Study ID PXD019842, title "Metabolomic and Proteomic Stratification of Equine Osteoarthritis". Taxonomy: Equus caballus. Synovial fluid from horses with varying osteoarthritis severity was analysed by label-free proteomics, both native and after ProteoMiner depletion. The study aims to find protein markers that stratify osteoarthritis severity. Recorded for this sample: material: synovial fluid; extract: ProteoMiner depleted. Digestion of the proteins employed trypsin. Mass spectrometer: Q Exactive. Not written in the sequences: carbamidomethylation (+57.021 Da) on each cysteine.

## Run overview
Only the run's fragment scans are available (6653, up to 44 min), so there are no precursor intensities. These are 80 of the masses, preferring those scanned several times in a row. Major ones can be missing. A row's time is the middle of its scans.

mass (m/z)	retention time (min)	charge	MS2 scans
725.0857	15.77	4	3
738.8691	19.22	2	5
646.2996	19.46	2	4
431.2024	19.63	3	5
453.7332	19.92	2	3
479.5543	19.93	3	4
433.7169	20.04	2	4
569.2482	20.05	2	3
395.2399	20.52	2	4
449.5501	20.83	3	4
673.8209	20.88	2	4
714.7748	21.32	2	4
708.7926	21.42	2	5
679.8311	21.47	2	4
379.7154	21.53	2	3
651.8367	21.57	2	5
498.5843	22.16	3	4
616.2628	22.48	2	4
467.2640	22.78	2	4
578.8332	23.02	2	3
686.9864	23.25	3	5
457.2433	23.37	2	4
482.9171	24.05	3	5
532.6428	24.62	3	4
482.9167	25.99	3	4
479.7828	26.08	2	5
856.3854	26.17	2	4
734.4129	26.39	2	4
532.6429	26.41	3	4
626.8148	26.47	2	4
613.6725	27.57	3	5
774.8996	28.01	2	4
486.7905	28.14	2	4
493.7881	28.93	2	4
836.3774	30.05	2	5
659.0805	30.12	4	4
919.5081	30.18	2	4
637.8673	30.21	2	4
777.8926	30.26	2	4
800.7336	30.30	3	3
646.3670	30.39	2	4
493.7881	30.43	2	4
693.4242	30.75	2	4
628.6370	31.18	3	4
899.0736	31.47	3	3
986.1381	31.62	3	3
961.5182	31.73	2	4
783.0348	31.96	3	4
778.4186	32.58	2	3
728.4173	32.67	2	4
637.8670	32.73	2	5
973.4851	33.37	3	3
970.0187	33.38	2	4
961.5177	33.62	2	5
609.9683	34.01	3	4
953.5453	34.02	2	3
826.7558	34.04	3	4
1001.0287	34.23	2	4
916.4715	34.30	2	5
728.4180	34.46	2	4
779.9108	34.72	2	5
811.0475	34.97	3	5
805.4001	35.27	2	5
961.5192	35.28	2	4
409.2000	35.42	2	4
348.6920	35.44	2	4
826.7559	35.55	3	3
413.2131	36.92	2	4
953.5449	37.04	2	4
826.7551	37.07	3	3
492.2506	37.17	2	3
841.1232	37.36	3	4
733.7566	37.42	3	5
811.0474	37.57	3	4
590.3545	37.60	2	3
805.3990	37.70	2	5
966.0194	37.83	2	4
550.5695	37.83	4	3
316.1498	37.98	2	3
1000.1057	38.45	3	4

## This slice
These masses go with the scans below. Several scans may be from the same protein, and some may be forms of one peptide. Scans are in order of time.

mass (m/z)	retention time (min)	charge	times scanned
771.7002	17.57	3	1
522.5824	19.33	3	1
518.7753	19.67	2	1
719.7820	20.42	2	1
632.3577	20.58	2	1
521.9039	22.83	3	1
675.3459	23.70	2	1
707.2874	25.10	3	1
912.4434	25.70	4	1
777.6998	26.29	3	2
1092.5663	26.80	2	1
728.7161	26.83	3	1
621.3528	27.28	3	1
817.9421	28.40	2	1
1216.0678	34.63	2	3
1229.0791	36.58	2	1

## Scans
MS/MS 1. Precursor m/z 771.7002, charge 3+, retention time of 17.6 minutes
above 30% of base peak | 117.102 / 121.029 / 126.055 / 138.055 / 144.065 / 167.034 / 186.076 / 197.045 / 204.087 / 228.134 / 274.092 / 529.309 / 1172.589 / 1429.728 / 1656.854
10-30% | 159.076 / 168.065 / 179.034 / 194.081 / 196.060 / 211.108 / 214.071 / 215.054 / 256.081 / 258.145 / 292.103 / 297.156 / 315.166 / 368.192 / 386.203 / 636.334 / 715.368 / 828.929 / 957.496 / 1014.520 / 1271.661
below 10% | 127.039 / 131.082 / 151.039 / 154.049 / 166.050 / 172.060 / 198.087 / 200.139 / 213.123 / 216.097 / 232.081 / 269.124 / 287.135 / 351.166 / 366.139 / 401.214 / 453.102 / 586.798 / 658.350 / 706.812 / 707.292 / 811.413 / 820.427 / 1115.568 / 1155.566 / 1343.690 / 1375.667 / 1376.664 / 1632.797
Hits:
#1 VQSAVGTGPTTEPREK with O-linked sugar of composition HexNAc1Hex1NeuAc1 (+656.228 Da); the site is not settled (90%)
From: Apolipoprotein E (APOE, F6VBP9)
Annotation: 131.082 (int. SA-CO), 138.055 (ox HexNAc fragment), 144.065 (ox HexNAc fragment), 159.076 (int. SA), 168.065 (ox HexNAc-2H2O), 186.076 (ox HexNAc-H2O), 198.087 (int. QS-H2O), 200.139 (a2), 204.087 (ox HexNAc), 211.108 (b2-NH3), 216.097 (int. QS), 228.134 (b2), 258.145 (y2-H2O), 269.124 (int. QSA-H2O), 274.092 (ox NeuAc-H2O), 287.135 (int. QSA), 292.103 (ox NeuAc), 297.156 (b3-H2O), 315.166 (b3), 366.139 (ox HexHexNAc), 368.192 (b4-H2O), 386.203 (b4), 529.309 (y4), 586.798 (y11^2), 636.334 (y12^2), 658.350 (y5), 715.368 (y14^2), 828.929 (Y0^2), 957.496 (y8), 1014.520 (y9), 1115.568 (y10), 1155.566 (y11-NH3), 1172.589 (y11), 1271.661 (y12), 1429.728 (y14), 1656.854 (Y0)

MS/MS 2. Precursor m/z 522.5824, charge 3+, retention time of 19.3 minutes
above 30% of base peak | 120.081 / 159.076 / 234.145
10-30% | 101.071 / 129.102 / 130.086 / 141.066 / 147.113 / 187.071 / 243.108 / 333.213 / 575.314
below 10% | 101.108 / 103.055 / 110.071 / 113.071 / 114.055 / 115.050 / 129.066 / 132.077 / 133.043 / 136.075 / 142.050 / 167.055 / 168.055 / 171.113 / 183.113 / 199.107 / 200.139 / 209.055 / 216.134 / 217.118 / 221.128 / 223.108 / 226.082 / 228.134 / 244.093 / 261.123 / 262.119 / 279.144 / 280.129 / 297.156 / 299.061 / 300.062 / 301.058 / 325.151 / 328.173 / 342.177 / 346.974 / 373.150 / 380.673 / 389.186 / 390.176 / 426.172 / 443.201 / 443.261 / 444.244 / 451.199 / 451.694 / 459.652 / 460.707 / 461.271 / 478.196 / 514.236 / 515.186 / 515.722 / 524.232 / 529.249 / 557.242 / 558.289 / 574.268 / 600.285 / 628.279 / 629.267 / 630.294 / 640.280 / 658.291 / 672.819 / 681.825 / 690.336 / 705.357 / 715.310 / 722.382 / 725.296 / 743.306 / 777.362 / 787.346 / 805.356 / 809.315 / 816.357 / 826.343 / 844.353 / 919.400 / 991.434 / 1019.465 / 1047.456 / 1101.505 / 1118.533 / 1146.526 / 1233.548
Hits:
#1 DAGNRDNTFNQVSK (99%)
From: Fibrinogen alpha chain (FGA, A0A3Q2HTG2)
Annotation: 101.071 (imm. Q), 101.108 (imm. K), 120.081 (imm. F), 129.066 (int. AG), 129.102 (y1-H2O), 130.086 (y1-NH3), 147.113 (y1), 159.076 (a2), 187.071 (b2), 200.139 (int. QV-CO), 216.134 (y2-H2O), 217.118 (y2-NH3), 226.082 (b3-H2O), 228.134 (int. QV), 234.145 (y2), 243.108 (int. NQ), 244.093 (b3), 262.119 (int. FN), 328.173 (int. GNR), 333.213 (y3), 342.177 (int. NQV), 390.176 (int. FNQ), 443.201 (int. GNRD), 443.261 (y4-H2O), 444.244 (y4-NH3), 461.271 (y4), 478.196 (int. DNTF), 514.236 (b5), 558.289 (y5-NH3), 575.314 (y5), 629.267 (b6), 658.291 (b12-NH3^2), 681.825 (y12-NH3^2), 690.336 (y12^2), 705.357 (y6-NH3), 715.310 (a7), 722.382 (y6), 725.296 (b7-H2O), 743.306 (b7), 816.357 (a8), 826.343 (b8-H2O), 844.353 (b8)

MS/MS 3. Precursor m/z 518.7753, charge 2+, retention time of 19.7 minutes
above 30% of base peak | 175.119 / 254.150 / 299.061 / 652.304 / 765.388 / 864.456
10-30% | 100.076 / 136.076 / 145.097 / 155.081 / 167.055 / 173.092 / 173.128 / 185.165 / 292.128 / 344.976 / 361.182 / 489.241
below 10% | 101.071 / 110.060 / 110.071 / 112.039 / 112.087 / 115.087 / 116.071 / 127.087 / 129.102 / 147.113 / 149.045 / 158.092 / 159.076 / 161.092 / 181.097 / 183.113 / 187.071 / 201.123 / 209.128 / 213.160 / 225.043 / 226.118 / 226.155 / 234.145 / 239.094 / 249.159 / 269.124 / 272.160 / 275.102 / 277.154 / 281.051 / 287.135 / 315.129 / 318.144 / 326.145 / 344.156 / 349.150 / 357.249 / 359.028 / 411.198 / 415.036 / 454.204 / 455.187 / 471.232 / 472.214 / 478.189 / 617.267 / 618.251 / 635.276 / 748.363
Hits:
#1 ATVIYQGER (99%)
From: Beta-2-glycoprotein 1 (APOH, F6Z041)
Annotation: 101.071 (imm. Q), 112.087 (imm. R-NH3), 136.076 (imm. Y), 145.097 (a2), 155.081 (b2-H2O), 158.092 (y1-NH3), 159.076 (int. GE-CO), 173.092 (b2), 173.128 (int. TV-CO), 175.119 (y1), 183.113 (int. TV-H2O), 185.165 (int. VI-CO), 187.071 (int. GE), 201.123 (int. TV), 213.160 (int. VI), 249.159 (int. IY-CO), 254.150 (b3-H2O), 272.160 (b3), 277.154 (int. IY), 287.135 (y2-NH3), 292.128 (int. YQ), 315.129 (int. QGE), 318.144 (y5-NH3^2), 344.156 (y3-NH3), 349.150 (int. YQG), 361.182 (y3), 471.232 (y4-H2O), 472.214 (y4-NH3), 478.189 (int. YQGE), 489.241 (y4), 635.276 (y5-NH3), 652.304 (y5), 748.363 (y6-NH3), 765.388 (y6), 864.456 (y7)

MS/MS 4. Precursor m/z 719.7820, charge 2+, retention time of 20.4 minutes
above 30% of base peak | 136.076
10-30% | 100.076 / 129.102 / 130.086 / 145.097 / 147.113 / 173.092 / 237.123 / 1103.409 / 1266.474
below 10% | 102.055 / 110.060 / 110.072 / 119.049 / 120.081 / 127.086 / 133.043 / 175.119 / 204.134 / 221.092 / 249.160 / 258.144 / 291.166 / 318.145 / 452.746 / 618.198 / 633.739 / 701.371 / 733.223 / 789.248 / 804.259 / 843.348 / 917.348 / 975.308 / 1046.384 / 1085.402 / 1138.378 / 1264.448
Hits:
#1 ATYGELADCCEK plus a sodium ion in place of a proton (+21.982 Da), site not determined (90%)
From: Albumin (ALB, P35747)
Annotation: 102.055 (imm. E), 129.102 (y1-H2O), 130.086 (y1-NH3), 133.043 (imm. C(cam)), 136.076 (imm. Y), 145.097 (a2), 147.113 (y1), 173.092 (b2), 221.092 (int. YG), 318.145 (b3-H2O), 618.198 (y4), 633.739 (y10^2), 733.223 (y5), 804.259 (y6), 917.348 (y7), 1046.384 (y8), 1085.402 (y9-H2O), 1103.409 (y9), 1266.474 (y10)

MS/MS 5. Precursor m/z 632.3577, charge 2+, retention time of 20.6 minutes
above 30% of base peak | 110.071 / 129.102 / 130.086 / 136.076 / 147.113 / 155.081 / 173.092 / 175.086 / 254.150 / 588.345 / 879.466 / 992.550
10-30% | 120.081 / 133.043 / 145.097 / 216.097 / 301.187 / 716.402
Against scan 3, this peptide measures about 227.16 Da heavier. Shared peaks include scan 3's b2. Shifted by that mass: scan 3's y3 to 588.345 (y5 here), y4 to 716.402 (y6 here), y5 to 879.466 (y7 here), y6 to 992.550 (y8 here).
Hits:
#1 ATVIYQGERVK (99%)
From: Beta-2-glycoprotein 1 (APOH, F6Z041)
Annotation: 129.102 (y1-H2O), 130.086 (y1-NH3), 136.076 (imm. Y), 145.097 (a2), 147.113 (y1), 155.081 (b2-H2O), 173.092 (b2), 254.150 (b3-H2O), 588.345 (y5), 716.402 (y6), 879.466 (y7), 992.550 (y8)

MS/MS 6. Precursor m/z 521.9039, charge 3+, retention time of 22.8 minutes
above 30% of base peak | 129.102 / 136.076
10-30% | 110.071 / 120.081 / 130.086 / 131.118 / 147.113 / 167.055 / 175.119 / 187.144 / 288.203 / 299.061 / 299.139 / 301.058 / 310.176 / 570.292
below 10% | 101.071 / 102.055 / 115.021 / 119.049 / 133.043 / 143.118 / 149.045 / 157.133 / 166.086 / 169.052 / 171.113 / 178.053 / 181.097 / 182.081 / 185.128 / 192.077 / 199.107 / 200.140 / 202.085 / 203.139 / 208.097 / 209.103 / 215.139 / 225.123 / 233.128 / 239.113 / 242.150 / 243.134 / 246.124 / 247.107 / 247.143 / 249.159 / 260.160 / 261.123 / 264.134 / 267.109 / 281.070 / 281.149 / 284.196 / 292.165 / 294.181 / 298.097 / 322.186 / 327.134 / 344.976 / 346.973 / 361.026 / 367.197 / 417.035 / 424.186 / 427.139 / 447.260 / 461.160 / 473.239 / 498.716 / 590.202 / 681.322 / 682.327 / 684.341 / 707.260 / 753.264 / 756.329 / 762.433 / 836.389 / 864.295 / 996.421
Hits:
#1 IQYYCHEPYYK (99%)
From: Complement C1r subcomponent (C1R, F6Z5L1)
Annotation: 101.071 (imm. Q), 102.055 (imm. E), 110.071 (imm. H), 129.102 (y1-H2O), 130.086 (y1-NH3), 133.043 (imm. C(cam)), 136.076 (imm. Y), 147.113 (y1), 225.123 (b2-NH3), 242.150 (b2), 292.165 (y2-H2O), 310.176 (y2), 424.186 (b6-H2O^2), 427.139 (int. CHE), 461.160 (int. YCH), 473.239 (y3), 498.716 (y7^2), 570.292 (y4), 590.202 (int. YCHE), 681.322 (y5-H2O), 836.389 (y6), 996.421 (y7)

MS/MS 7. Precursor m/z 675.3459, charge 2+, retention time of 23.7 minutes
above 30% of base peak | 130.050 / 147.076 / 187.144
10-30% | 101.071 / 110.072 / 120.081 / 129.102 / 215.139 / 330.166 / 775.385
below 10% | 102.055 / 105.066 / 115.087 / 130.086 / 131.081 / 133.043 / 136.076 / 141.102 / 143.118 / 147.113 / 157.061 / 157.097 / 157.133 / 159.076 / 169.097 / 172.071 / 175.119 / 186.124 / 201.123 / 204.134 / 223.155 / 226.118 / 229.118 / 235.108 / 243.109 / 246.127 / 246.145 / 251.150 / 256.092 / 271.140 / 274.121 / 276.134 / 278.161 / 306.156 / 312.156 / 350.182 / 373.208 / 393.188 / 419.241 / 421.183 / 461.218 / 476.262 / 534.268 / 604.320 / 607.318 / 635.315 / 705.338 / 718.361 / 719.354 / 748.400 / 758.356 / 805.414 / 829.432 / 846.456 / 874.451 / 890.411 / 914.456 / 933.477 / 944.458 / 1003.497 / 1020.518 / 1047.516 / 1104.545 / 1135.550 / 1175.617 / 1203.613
Hits:
#1 TLDPAHLGQNGVQ (99%)
From: a variant or close relative of Complement C3 (C3, A0A9L0RG95)
Annotation: 101.071 (imm. Q), 110.072 (imm. H), 129.102 (int. GV-CO), 130.050 (y1-NH3), 141.102 (int. PA-CO), 147.076 (y1), 157.097 (int. GV), 169.097 (int. PA), 172.071 (int. NG), 187.144 (a2), 215.139 (b2), 223.155 (int. HL-CO), 229.118 (y2-NH3), 243.109 (int. QN), 246.145 (y2), 251.150 (int. HL), 271.140 (int. NGV), 306.156 (int. PAH), 312.156 (b3-H2O), 330.166 (b3), 419.241 (int. PAHL), 421.183 (int. DPAH), 476.262 (int. PAHLG), 604.320 (int. PAHLGQ), 607.318 (a6), 635.315 (b6), 748.400 (b7), 805.414 (b8), 933.477 (b9), 1003.497 (y10-NH3), 1020.518 (y10), 1047.516 (b10), 1104.545 (b11), 1135.550 (y11), 1175.617 (a12), 1203.613 (b12)

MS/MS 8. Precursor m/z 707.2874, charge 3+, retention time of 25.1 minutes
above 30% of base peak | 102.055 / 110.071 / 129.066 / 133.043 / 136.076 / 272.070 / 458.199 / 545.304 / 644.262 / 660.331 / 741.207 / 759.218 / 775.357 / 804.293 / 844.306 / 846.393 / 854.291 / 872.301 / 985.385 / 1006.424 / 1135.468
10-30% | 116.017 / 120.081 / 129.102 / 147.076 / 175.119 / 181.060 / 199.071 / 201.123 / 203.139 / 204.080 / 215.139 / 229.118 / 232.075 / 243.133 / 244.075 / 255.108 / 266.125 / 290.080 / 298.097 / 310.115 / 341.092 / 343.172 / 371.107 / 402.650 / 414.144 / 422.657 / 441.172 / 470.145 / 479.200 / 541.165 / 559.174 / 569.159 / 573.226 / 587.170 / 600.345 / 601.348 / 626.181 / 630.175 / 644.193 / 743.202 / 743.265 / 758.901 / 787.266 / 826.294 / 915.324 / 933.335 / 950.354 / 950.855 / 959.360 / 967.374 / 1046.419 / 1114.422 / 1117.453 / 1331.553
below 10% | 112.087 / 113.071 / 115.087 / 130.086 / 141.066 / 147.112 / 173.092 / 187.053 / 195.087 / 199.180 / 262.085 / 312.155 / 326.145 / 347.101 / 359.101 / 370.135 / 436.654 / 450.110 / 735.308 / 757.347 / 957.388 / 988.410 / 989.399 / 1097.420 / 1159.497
Hits:
#1 ECCHGDLLECADDRADLA (99%)
From: Albumin (ALB, P35747)
Annotation: 102.055 (a1), 110.071 (imm. H), 112.087 (imm. R-NH3), 133.043 (imm. C(cam)), 195.087 (int. HG), 201.123 (int. DL-CO), 203.139 (y2), 204.080 (int. CA-CO), 215.139 (int. LE-CO), 229.118 (int. DL), 232.075 (int. CA), 243.133 (int. LE), 262.085 (a2), 272.070 (b2-H2O), 290.080 (b2), 298.097 (int. CH), 310.115 (int. HGD), 343.172 (int. DRA), 347.101 (int. CAD), 371.107 (b6-H2O^2), 436.654 (b7^2), 450.110 (b3), 458.199 (int. ADDR), 470.145 (int. CHGD), 545.304 (y5), 559.174 (a4), 569.159 (b4-H2O), 587.170 (b4), 626.181 (b5-H2O), 644.193 (b5), 660.331 (y6), 741.207 (b6-H2O), 757.347 (y7-H2O), 759.218 (b6), 775.357 (y7), 844.306 (a7), 846.393 (y8), 854.291 (b7-H2O), 872.301 (b7), 950.354 (b16-H2O^2), 950.855 (b16-NH3^2), 957.388 (a8), 959.360 (b16^2), 967.374 (b8-H2O), 985.385 (b8), 988.410 (y9-H2O), 989.399 (y9-NH3), 1006.424 (y9), 1114.422 (b9), 1117.453 (y10-H2O), 1135.468 (y10)

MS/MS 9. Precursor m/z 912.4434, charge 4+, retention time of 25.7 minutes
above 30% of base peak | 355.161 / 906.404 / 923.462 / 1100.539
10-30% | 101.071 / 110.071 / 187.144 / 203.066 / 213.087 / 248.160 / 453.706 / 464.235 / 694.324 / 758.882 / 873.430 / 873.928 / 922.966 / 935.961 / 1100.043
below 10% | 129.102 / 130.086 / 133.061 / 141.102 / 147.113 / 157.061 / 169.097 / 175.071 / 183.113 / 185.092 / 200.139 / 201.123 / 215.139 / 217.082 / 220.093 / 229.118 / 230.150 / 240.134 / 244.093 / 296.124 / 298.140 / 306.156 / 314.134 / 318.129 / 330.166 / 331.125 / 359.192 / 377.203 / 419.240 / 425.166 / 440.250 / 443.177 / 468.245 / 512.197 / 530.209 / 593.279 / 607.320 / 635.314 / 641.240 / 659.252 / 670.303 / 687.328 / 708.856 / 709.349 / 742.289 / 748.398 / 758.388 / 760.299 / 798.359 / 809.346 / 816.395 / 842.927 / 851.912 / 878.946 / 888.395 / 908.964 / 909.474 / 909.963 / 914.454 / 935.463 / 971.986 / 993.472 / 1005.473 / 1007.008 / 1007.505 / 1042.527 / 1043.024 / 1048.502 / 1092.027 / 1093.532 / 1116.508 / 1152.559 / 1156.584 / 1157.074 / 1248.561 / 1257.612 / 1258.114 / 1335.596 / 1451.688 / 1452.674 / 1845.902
Compared with scan 7, this peptide measures about 2297.07 Da heavier. The peaks in common include scan 7's b2, b3, b6 and b7.
Hits:
#1 TLDPAHLGQNGVQREEVPAADLSDQVPDTESETK (99%)
From: a variant or close relative of Complement C3 (C3, A0A9L0RG95)
Annotation: 101.071 (imm. Q), 110.071 (imm. H), 129.102 (y1-H2O), 130.086 (y1-NH3), 141.102 (int. PA-CO), 147.113 (y1), 169.097 (int. PA), 175.071 (int. SD-CO), 183.113 (int. LS-H2O), 185.092 (int. DP-CO), 187.144 (a2), 201.123 (int. LS), 203.066 (int. SD), 213.087 (int. DP), 215.139 (b2), 217.082 (int. DT), 229.118 (int. LD), 230.150 (y2-H2O), 240.134 (int. PAA), 244.093 (int. DQ), 248.160 (y2), 296.124 (int. PDT-H2O), 306.156 (int. PAH), 314.134 (int. PDT), 318.129 (int. TES), 330.166 (b3), 331.125 (int. SDQ), 355.161 (int. PAAD), 359.192 (y3-H2O), 377.203 (y3), 419.240 (int. PAHL), 443.177 (int. PDTE), 453.706 (y8^2), 464.235 (y4), 468.245 (int. PAADL), 530.209 (int. PDTES), 593.279 (y5), 607.320 (a6), 635.314 (b6), 659.252 (int. PDTESE), 694.324 (y6), 748.398 (b7), 809.346 (y7), 873.430 (b16^2), 873.928 (b16^2 13C), 888.395 (y8-H2O), 906.404 (y8), 914.454 (b26^3), 922.966 (b17^2), 923.462 (b17^2 13C), 1005.473 (y9), 1007.008 (b19^2), 1007.505 (b19^2 13C), 1042.527 (b20^2), 1043.024 (b20^2 13C), 1100.043 (b21^2), 1100.539 (b21^2 13C), 1116.508 (y10-NH3), 1156.584 (b22^2), 1248.561 (y11), 1257.612 (b24^2), 1258.114 (b24^2 13C), 1335.596 (y12)

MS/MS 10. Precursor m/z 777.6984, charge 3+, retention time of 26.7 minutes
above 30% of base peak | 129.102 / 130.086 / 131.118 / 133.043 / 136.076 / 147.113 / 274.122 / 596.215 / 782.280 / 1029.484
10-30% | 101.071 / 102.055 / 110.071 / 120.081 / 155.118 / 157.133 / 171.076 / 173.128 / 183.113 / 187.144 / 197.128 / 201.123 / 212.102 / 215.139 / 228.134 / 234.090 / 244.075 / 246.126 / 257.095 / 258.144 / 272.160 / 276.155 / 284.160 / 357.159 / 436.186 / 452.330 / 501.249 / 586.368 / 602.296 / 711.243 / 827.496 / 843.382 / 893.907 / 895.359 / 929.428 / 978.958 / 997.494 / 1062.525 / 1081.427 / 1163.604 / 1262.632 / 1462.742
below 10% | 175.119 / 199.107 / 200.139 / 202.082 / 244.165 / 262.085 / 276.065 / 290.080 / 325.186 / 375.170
Hits:
#1 LCTVATLRATYGELADCCEK (99%)
From: Albumin (ALB, P35747)
Annotation: 102.055 (imm. E), 129.102 (y1-H2O), 130.086 (y1-NH3), 133.043 (imm. C(cam)), 136.076 (imm. Y), 147.113 (y1), 173.128 (int. TV-CO), 183.113 (int. TV-H2O), 187.144 (int. TL-CO), 197.128 (int. TL-H2O), 201.123 (int. TV), 215.139 (int. TL), 234.090 (int. CT-CO), 244.075 (int. CT-H2O), 246.126 (a2), 258.144 (y2-H2O), 262.085 (int. CT), 272.160 (int. TVA), 274.122 (b2), 276.065 (int. DC), 276.155 (y2), 290.080 (int. CE), 357.159 (b3-H2O), 375.170 (b3), 436.186 (y3), 596.215 (y4), 711.243 (y5), 782.280 (y6), 843.382 (y14^2), 893.907 (y15^2), 895.359 (y7), 929.428 (y16^2), 978.958 (y17^2), 1029.484 (y18^2), 1081.427 (y9)

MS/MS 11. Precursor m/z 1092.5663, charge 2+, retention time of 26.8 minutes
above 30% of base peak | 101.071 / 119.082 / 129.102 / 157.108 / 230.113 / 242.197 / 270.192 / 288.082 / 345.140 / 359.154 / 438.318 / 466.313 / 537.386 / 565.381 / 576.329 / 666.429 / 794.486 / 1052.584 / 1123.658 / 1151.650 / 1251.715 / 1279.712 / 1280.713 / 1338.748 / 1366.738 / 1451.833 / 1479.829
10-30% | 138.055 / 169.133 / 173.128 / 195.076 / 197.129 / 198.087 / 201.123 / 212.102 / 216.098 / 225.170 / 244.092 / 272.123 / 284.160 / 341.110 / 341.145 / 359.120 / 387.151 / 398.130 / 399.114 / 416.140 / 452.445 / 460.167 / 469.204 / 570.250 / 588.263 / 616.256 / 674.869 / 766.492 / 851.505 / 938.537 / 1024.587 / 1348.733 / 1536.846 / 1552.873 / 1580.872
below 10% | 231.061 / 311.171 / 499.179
Hits:
#1 RIPVVTQGSNVQSLTQDDGVA (99%)
From: Complement C3 (C3, A0A9L0RG95)
Annotation: 101.071 (imm. Q), 242.197 (a2), 270.192 (b2), 272.123 (int. DGV), 288.082 (int. DDG), 345.140 (int. TQD), 359.120 (int. QDD), 387.151 (int. DDGV), 416.140 (int. QDDG), 438.318 (a4), 460.167 (int. TQDD), 466.313 (b4), 537.386 (a5), 565.381 (b5), 576.329 (b11^2), 666.429 (b6), 674.869 (b13-H2O^2), 766.492 (a7), 794.486 (b7), 851.505 (b8), 938.537 (b9), 1024.587 (a10), 1052.584 (b10), 1123.658 (a11), 1151.650 (b11), 1251.715 (a12), 1279.712 (b12), 1280.713 (b12 13C), 1338.748 (a13), 1348.733 (b13-H2O), 1366.738 (b13), 1451.833 (a14), 1479.829 (b14), 1552.873 (a15), 1580.872 (b15)

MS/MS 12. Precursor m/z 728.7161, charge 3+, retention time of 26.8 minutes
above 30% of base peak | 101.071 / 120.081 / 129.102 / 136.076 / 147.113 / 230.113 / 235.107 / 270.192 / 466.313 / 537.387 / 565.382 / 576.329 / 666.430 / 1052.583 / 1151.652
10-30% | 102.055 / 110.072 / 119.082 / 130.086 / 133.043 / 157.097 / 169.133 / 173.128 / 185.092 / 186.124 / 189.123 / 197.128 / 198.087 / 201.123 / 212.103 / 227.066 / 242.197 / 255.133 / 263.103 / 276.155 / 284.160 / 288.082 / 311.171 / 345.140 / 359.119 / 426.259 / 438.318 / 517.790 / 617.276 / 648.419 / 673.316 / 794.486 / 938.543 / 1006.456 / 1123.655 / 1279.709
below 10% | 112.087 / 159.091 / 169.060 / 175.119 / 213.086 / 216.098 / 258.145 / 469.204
Same neutral mass as scan 11, at another charge and at about the same time. The peaks in common include that scan's b5, b6, b7, b9, b10, b11, b11^2 and b12.
Hits:
#1 RIPVVTQGSNVQSLTQDDGVA (99%)
From: Complement C3 (C3, A0A9L0RG95)
Annotation: 101.071 (imm. Q), 112.087 (imm. R-NH3), 175.119 (b3-H2O^2), 189.123 (y2), 242.197 (a2), 270.192 (b2), 288.082 (int. DDG), 345.140 (int. TQD), 359.119 (int. QDD), 426.259 (b8^2), 438.318 (a4), 466.313 (b4), 517.790 (b10-H2O^2), 537.387 (a5), 565.382 (b5), 576.329 (b11^2), 648.419 (b6-H2O), 666.430 (b6), 794.486 (b7), 938.543 (b9), 1052.583 (b10), 1123.655 (a11), 1151.652 (b11), 1279.709 (b12)

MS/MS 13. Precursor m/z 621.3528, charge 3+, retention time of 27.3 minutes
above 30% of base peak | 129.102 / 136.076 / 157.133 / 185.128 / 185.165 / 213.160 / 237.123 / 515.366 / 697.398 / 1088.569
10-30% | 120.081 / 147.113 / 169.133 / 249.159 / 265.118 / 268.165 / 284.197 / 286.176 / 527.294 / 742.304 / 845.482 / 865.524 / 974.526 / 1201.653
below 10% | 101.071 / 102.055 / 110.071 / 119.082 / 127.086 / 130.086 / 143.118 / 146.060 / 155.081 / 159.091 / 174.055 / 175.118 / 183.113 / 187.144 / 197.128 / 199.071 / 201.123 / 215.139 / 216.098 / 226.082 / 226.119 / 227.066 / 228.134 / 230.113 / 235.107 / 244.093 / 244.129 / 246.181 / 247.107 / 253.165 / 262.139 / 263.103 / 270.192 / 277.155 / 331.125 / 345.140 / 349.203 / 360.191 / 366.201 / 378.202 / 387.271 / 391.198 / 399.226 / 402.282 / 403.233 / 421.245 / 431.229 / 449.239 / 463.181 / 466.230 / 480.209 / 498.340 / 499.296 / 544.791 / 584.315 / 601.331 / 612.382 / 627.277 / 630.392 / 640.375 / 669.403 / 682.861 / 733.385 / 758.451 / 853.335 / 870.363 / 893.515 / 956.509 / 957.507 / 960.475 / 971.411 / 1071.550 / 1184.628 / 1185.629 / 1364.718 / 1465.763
Hits:
#1 VLAITYLNESQDLRVK (99%)
From: Histidine-rich glycoprotein (hrg, A0A915VF08)
Annotation: 101.071 (imm. Q), 102.055 (imm. E), 129.102 (y1-H2O), 130.086 (y1-NH3), 136.076 (imm. Y), 147.113 (y1), 157.133 (int. LA-CO), 185.128 (int. LA), 185.165 (a2), 187.144 (int. IT-CO), 197.128 (int. IT-H2O), 213.160 (b2), 215.139 (int. IT), 216.098 (int. SQ), 226.082 (int. NE-H2O), 228.134 (int. LN), 237.123 (int. TY-CO), 244.093 (int. NE), 246.181 (y2), 247.107 (int. TY-H2O), 249.159 (int. YL-CO), 265.118 (int. TY), 268.165 (int. AIT-H2O), 270.192 (int. LR), 277.155 (int. YL), 284.197 (b3), 286.176 (int. AIT), 331.125 (int. NES), 345.140 (int. ESQ), 360.191 (int. ITY-H2O), 378.202 (int. ITY), 391.198 (int. YLN), 402.282 (y3), 449.239 (int. AITY), 498.340 (y4-NH3), 515.366 (y4), 544.791 (y9^2), 601.331 (y10^2), 612.382 (y5-H2O), 630.392 (y5), 682.861 (y11^2), 733.385 (y12^2), 758.451 (y6), 845.482 (y7), 956.509 (y8-H2O), 957.507 (y8-NH3), 974.526 (y8), 1071.550 (y9-NH3), 1088.569 (y9), 1184.628 (y10-NH3), 1185.629 (y10-NH3 13C), 1201.653 (y10), 1364.718 (y11), 1465.763 (y12)

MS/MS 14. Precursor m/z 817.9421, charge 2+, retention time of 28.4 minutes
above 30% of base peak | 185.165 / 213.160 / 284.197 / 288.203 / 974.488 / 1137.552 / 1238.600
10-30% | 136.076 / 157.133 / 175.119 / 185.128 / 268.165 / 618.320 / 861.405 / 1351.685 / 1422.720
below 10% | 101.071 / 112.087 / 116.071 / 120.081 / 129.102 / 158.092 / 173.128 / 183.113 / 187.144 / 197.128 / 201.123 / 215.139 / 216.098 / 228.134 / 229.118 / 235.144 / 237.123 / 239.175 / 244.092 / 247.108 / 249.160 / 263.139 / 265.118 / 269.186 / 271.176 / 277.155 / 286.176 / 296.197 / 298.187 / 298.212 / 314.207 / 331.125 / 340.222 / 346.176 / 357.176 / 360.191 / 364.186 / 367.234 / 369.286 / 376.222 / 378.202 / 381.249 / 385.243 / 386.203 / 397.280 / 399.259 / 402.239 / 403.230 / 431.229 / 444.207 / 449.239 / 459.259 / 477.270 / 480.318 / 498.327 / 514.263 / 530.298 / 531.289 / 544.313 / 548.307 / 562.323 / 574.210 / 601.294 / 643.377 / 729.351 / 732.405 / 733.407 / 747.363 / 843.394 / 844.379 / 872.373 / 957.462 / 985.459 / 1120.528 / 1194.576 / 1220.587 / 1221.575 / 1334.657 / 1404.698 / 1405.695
Compared with scan 13, the neutral mass is about 227.17 Da lighter. Recurring here: that scan's b2 and b3. Moved by the same mass: scan 13's y3 to 175.119 (y1 here), y4 to 288.203 (y2 here), y5 to 403.230 (y3 here), y6 to 531.289 (y4 here), y7 to 618.320 (y5 here).
Hits:
#1 VLAITYLNESQDLR (99%)
From: Histidine-rich glycoprotein (hrg, A0A915VF08)
Annotation: 101.071 (imm. Q), 112.087 (imm. R-NH3), 136.076 (imm. Y), 157.133 (int. LA-CO), 158.092 (y1-NH3), 175.119 (y1), 185.128 (int. LA), 185.165 (a2), 187.144 (int. IT-CO), 197.128 (int. IT-H2O), 201.123 (int. DL-CO), 213.160 (b2), 215.139 (int. IT), 216.098 (int. SQ), 228.134 (int. LN), 229.118 (int. DL), 237.123 (int. TY-CO), 244.092 (int. NE), 247.108 (int. TY-H2O), 249.160 (int. YL-CO), 265.118 (int. TY), 268.165 (int. AIT-H2O), 271.176 (y2-NH3), 277.155 (int. YL), 284.197 (b3), 286.176 (int. AIT), 288.203 (y2), 298.212 (int. LAI), 331.125 (int. NES), 357.176 (int. LNE), 360.191 (int. ITY-H2O), 369.286 (a4), 378.202 (int. ITY), 386.203 (y3-NH3), 397.280 (b4), 399.259 (int. LAIT), 403.230 (y3), 444.207 (int. LNES), 449.239 (int. AITY), 480.318 (b5-H2O), 498.327 (b5), 514.263 (y4-NH3), 531.289 (y4), 601.294 (y5-NH3), 618.320 (y5), 643.377 (b6-H2O), 729.351 (y6-H2O), 747.363 (y6), 843.394 (y7-H2O), 844.379 (y7-NH3), 861.405 (y7), 957.462 (y8-NH3), 974.488 (y8), 1120.528 (y9-NH3), 1137.552 (y9), 1220.587 (y10-H2O), 1221.575 (y10-NH3), 1238.600 (y10), 1334.657 (y11-NH3), 1351.685 (y11), 1404.698 (y12-H2O), 1405.695 (y12-NH3), 1422.720 (y12)

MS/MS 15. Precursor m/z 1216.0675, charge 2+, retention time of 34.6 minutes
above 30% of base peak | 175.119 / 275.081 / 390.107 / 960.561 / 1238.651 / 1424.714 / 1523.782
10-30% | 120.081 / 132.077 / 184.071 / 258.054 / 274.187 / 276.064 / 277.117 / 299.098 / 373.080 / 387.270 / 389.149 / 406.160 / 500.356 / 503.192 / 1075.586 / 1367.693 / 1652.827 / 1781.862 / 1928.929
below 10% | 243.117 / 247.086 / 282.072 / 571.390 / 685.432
Hits:
#1 NCDLFEEVGEYDFQNALIVR (99%)
From: Albumin (ALB, P35747)
Annotation: 120.081 (imm. F), 175.119 (y1), 247.086 (a2), 258.054 (b2-NH3), 274.187 (y2), 275.081 (b2), 276.064 (int. CD), 277.117 (int. FE), 373.080 (b3-NH3), 387.270 (y3), 389.149 (int. CDL), 390.107 (b3), 406.160 (int. FEE), 500.356 (y4), 503.192 (b4), 571.390 (y5), 685.432 (y6), 960.561 (y8), 1075.586 (y9), 1238.651 (y10), 1367.693 (y11), 1424.714 (y12), 1523.782 (y13), 1652.827 (y14), 1781.862 (y15), 1928.929 (y16)

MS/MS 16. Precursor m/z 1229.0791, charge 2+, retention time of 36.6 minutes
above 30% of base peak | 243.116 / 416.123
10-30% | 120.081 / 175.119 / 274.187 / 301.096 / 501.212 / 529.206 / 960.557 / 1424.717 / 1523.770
Hits:
#1 [Delta:H(2)C(2)]-NCDLFEEVGEYDFQNALIVR (40%)
From: Albumin (ALB, P35747), if the peptide is right
Annotation: 120.081 (imm. F), 175.119 (y1), 274.187 (y2), 301.096 (b2), 416.123 (b3), 501.212 (a4), 529.206 (b4), 960.557 (y8), 1424.717 (y12), 1523.770 (y13)

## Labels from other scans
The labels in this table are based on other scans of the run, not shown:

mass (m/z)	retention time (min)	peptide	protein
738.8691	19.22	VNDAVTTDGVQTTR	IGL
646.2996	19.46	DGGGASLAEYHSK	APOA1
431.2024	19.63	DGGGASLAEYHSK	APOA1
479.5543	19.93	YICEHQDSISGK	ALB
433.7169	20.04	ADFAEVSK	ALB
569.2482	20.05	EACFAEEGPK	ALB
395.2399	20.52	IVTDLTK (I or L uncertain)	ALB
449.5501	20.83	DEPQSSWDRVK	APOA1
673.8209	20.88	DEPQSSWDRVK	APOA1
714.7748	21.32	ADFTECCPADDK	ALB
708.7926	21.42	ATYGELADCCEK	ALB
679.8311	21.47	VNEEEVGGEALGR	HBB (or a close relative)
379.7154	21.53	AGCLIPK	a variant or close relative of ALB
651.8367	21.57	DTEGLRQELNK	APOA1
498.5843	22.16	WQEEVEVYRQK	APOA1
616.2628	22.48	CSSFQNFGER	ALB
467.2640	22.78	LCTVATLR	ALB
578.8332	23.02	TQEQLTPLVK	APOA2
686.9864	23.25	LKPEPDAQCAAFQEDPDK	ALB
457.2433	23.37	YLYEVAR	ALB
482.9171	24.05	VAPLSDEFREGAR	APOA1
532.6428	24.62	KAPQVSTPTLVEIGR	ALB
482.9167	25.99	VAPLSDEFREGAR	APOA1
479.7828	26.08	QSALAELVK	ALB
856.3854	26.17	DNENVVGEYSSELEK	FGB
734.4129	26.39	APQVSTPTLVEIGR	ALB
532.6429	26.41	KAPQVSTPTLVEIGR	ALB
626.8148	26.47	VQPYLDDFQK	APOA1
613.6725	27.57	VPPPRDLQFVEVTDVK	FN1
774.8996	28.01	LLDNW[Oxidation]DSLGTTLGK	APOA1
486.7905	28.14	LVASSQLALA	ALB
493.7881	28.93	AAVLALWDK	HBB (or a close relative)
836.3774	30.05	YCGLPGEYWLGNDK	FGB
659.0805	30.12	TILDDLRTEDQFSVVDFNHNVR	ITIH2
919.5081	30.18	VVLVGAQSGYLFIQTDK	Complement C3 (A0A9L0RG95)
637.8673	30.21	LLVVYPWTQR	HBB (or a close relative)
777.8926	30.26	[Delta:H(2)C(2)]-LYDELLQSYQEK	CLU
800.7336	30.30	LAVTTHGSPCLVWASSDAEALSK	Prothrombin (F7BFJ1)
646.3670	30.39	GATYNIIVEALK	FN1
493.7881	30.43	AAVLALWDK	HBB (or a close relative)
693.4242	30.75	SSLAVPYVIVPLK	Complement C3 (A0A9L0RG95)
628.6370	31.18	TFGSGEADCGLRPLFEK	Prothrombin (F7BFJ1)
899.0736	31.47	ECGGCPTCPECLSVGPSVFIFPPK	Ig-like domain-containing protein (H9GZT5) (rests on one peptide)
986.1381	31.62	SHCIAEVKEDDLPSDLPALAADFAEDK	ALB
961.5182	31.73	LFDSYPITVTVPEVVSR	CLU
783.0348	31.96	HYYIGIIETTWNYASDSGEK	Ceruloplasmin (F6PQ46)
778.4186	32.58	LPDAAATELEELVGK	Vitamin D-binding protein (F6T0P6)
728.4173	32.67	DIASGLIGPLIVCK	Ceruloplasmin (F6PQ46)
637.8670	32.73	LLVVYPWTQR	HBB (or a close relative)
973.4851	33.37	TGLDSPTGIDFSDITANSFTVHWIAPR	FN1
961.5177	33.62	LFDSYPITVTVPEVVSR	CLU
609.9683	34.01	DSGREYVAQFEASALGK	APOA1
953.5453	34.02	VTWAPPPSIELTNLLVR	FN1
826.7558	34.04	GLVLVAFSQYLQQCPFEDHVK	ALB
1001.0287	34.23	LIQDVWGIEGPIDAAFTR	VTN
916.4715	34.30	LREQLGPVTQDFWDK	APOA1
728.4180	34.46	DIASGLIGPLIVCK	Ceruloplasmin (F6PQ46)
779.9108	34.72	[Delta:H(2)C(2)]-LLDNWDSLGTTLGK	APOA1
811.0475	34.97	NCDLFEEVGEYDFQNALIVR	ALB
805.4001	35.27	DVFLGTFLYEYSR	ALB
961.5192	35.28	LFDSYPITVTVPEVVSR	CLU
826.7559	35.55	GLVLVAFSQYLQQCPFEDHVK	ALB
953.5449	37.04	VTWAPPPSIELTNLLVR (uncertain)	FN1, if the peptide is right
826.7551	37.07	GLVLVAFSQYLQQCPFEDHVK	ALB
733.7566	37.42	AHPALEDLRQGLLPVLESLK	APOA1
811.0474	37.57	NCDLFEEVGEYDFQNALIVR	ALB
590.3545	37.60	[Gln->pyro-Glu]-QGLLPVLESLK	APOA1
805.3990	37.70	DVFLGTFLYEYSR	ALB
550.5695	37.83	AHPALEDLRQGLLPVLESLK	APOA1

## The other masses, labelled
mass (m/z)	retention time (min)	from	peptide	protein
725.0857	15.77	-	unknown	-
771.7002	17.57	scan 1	VQSAVGTGPTTEPREK plus O-linked sugar of composition HexNAc1Hex1NeuAc1 (+656.228 Da), site not determined	APOE
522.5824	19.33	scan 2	DAGNRDNTFNQVSK	FGA
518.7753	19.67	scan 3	ATVIYQGER	APOH
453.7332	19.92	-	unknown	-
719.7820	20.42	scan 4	ATYGELADCCEK and a sodium ion in place of a proton (+21.982 Da), position not fixed by the fragments	ALB
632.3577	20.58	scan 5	ATVIYQGERVK	APOH
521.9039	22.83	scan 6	IQYYCHEPYYK	C1R
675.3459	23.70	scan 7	TLDPAHLGQNGVQ	a variant or close relative of Complement C3 (A0A9L0RG95)
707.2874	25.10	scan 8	ECCHGDLLECADDRADLA	ALB
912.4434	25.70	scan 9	TLDPAHLGQNGVQREEVPAADLSDQVPDTESETK	a variant or close relative of Complement C3 (A0A9L0RG95)
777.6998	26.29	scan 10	LCTVATLRATYGELADCCEK	ALB
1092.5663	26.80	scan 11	RIPVVTQGSNVQSLTQDDGVA	Complement C3 (A0A9L0RG95)
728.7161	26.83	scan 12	RIPVVTQGSNVQSLTQDDGVA	Complement C3 (A0A9L0RG95)
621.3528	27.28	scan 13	VLAITYLNESQDLRVK	hrg
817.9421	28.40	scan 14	VLAITYLNESQDLR	hrg
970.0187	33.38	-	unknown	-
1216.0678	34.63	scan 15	NCDLFEEVGEYDFQNALIVR	ALB
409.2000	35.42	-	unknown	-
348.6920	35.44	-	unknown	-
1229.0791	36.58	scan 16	[Delta:H(2)C(2)]-NCDLFEEVGEYDFQNALIVR (only a guess)	ALB, if the peptide is right
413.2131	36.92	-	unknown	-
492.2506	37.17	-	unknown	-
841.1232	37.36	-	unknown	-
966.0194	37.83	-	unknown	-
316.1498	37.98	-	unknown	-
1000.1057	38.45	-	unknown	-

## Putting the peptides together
- Scans 3 and 5: 2 peptides of Beta-2-glycoprotein 1 (APOH, F6Z041). These scans cover residues 271-281 of its 345 residues.
- Scans 4, 8, 10 and 15: 4 peptides of Albumin (ALB, P35747). These scans cover residues 98-117, 267-284 and 414-433 of its 607 residues. Scan 16 may belong here too.
- Scans 7, 9, 11 and 12: 3 peptides of Complement C3 (C3, A0A9L0RG95) or of its close relatives.
- Scans 13 and 14: 2 peptides of Histidine-rich glycoprotein (hrg, A0A915VF08). These scans cover residues 110-125 of its 509 residues.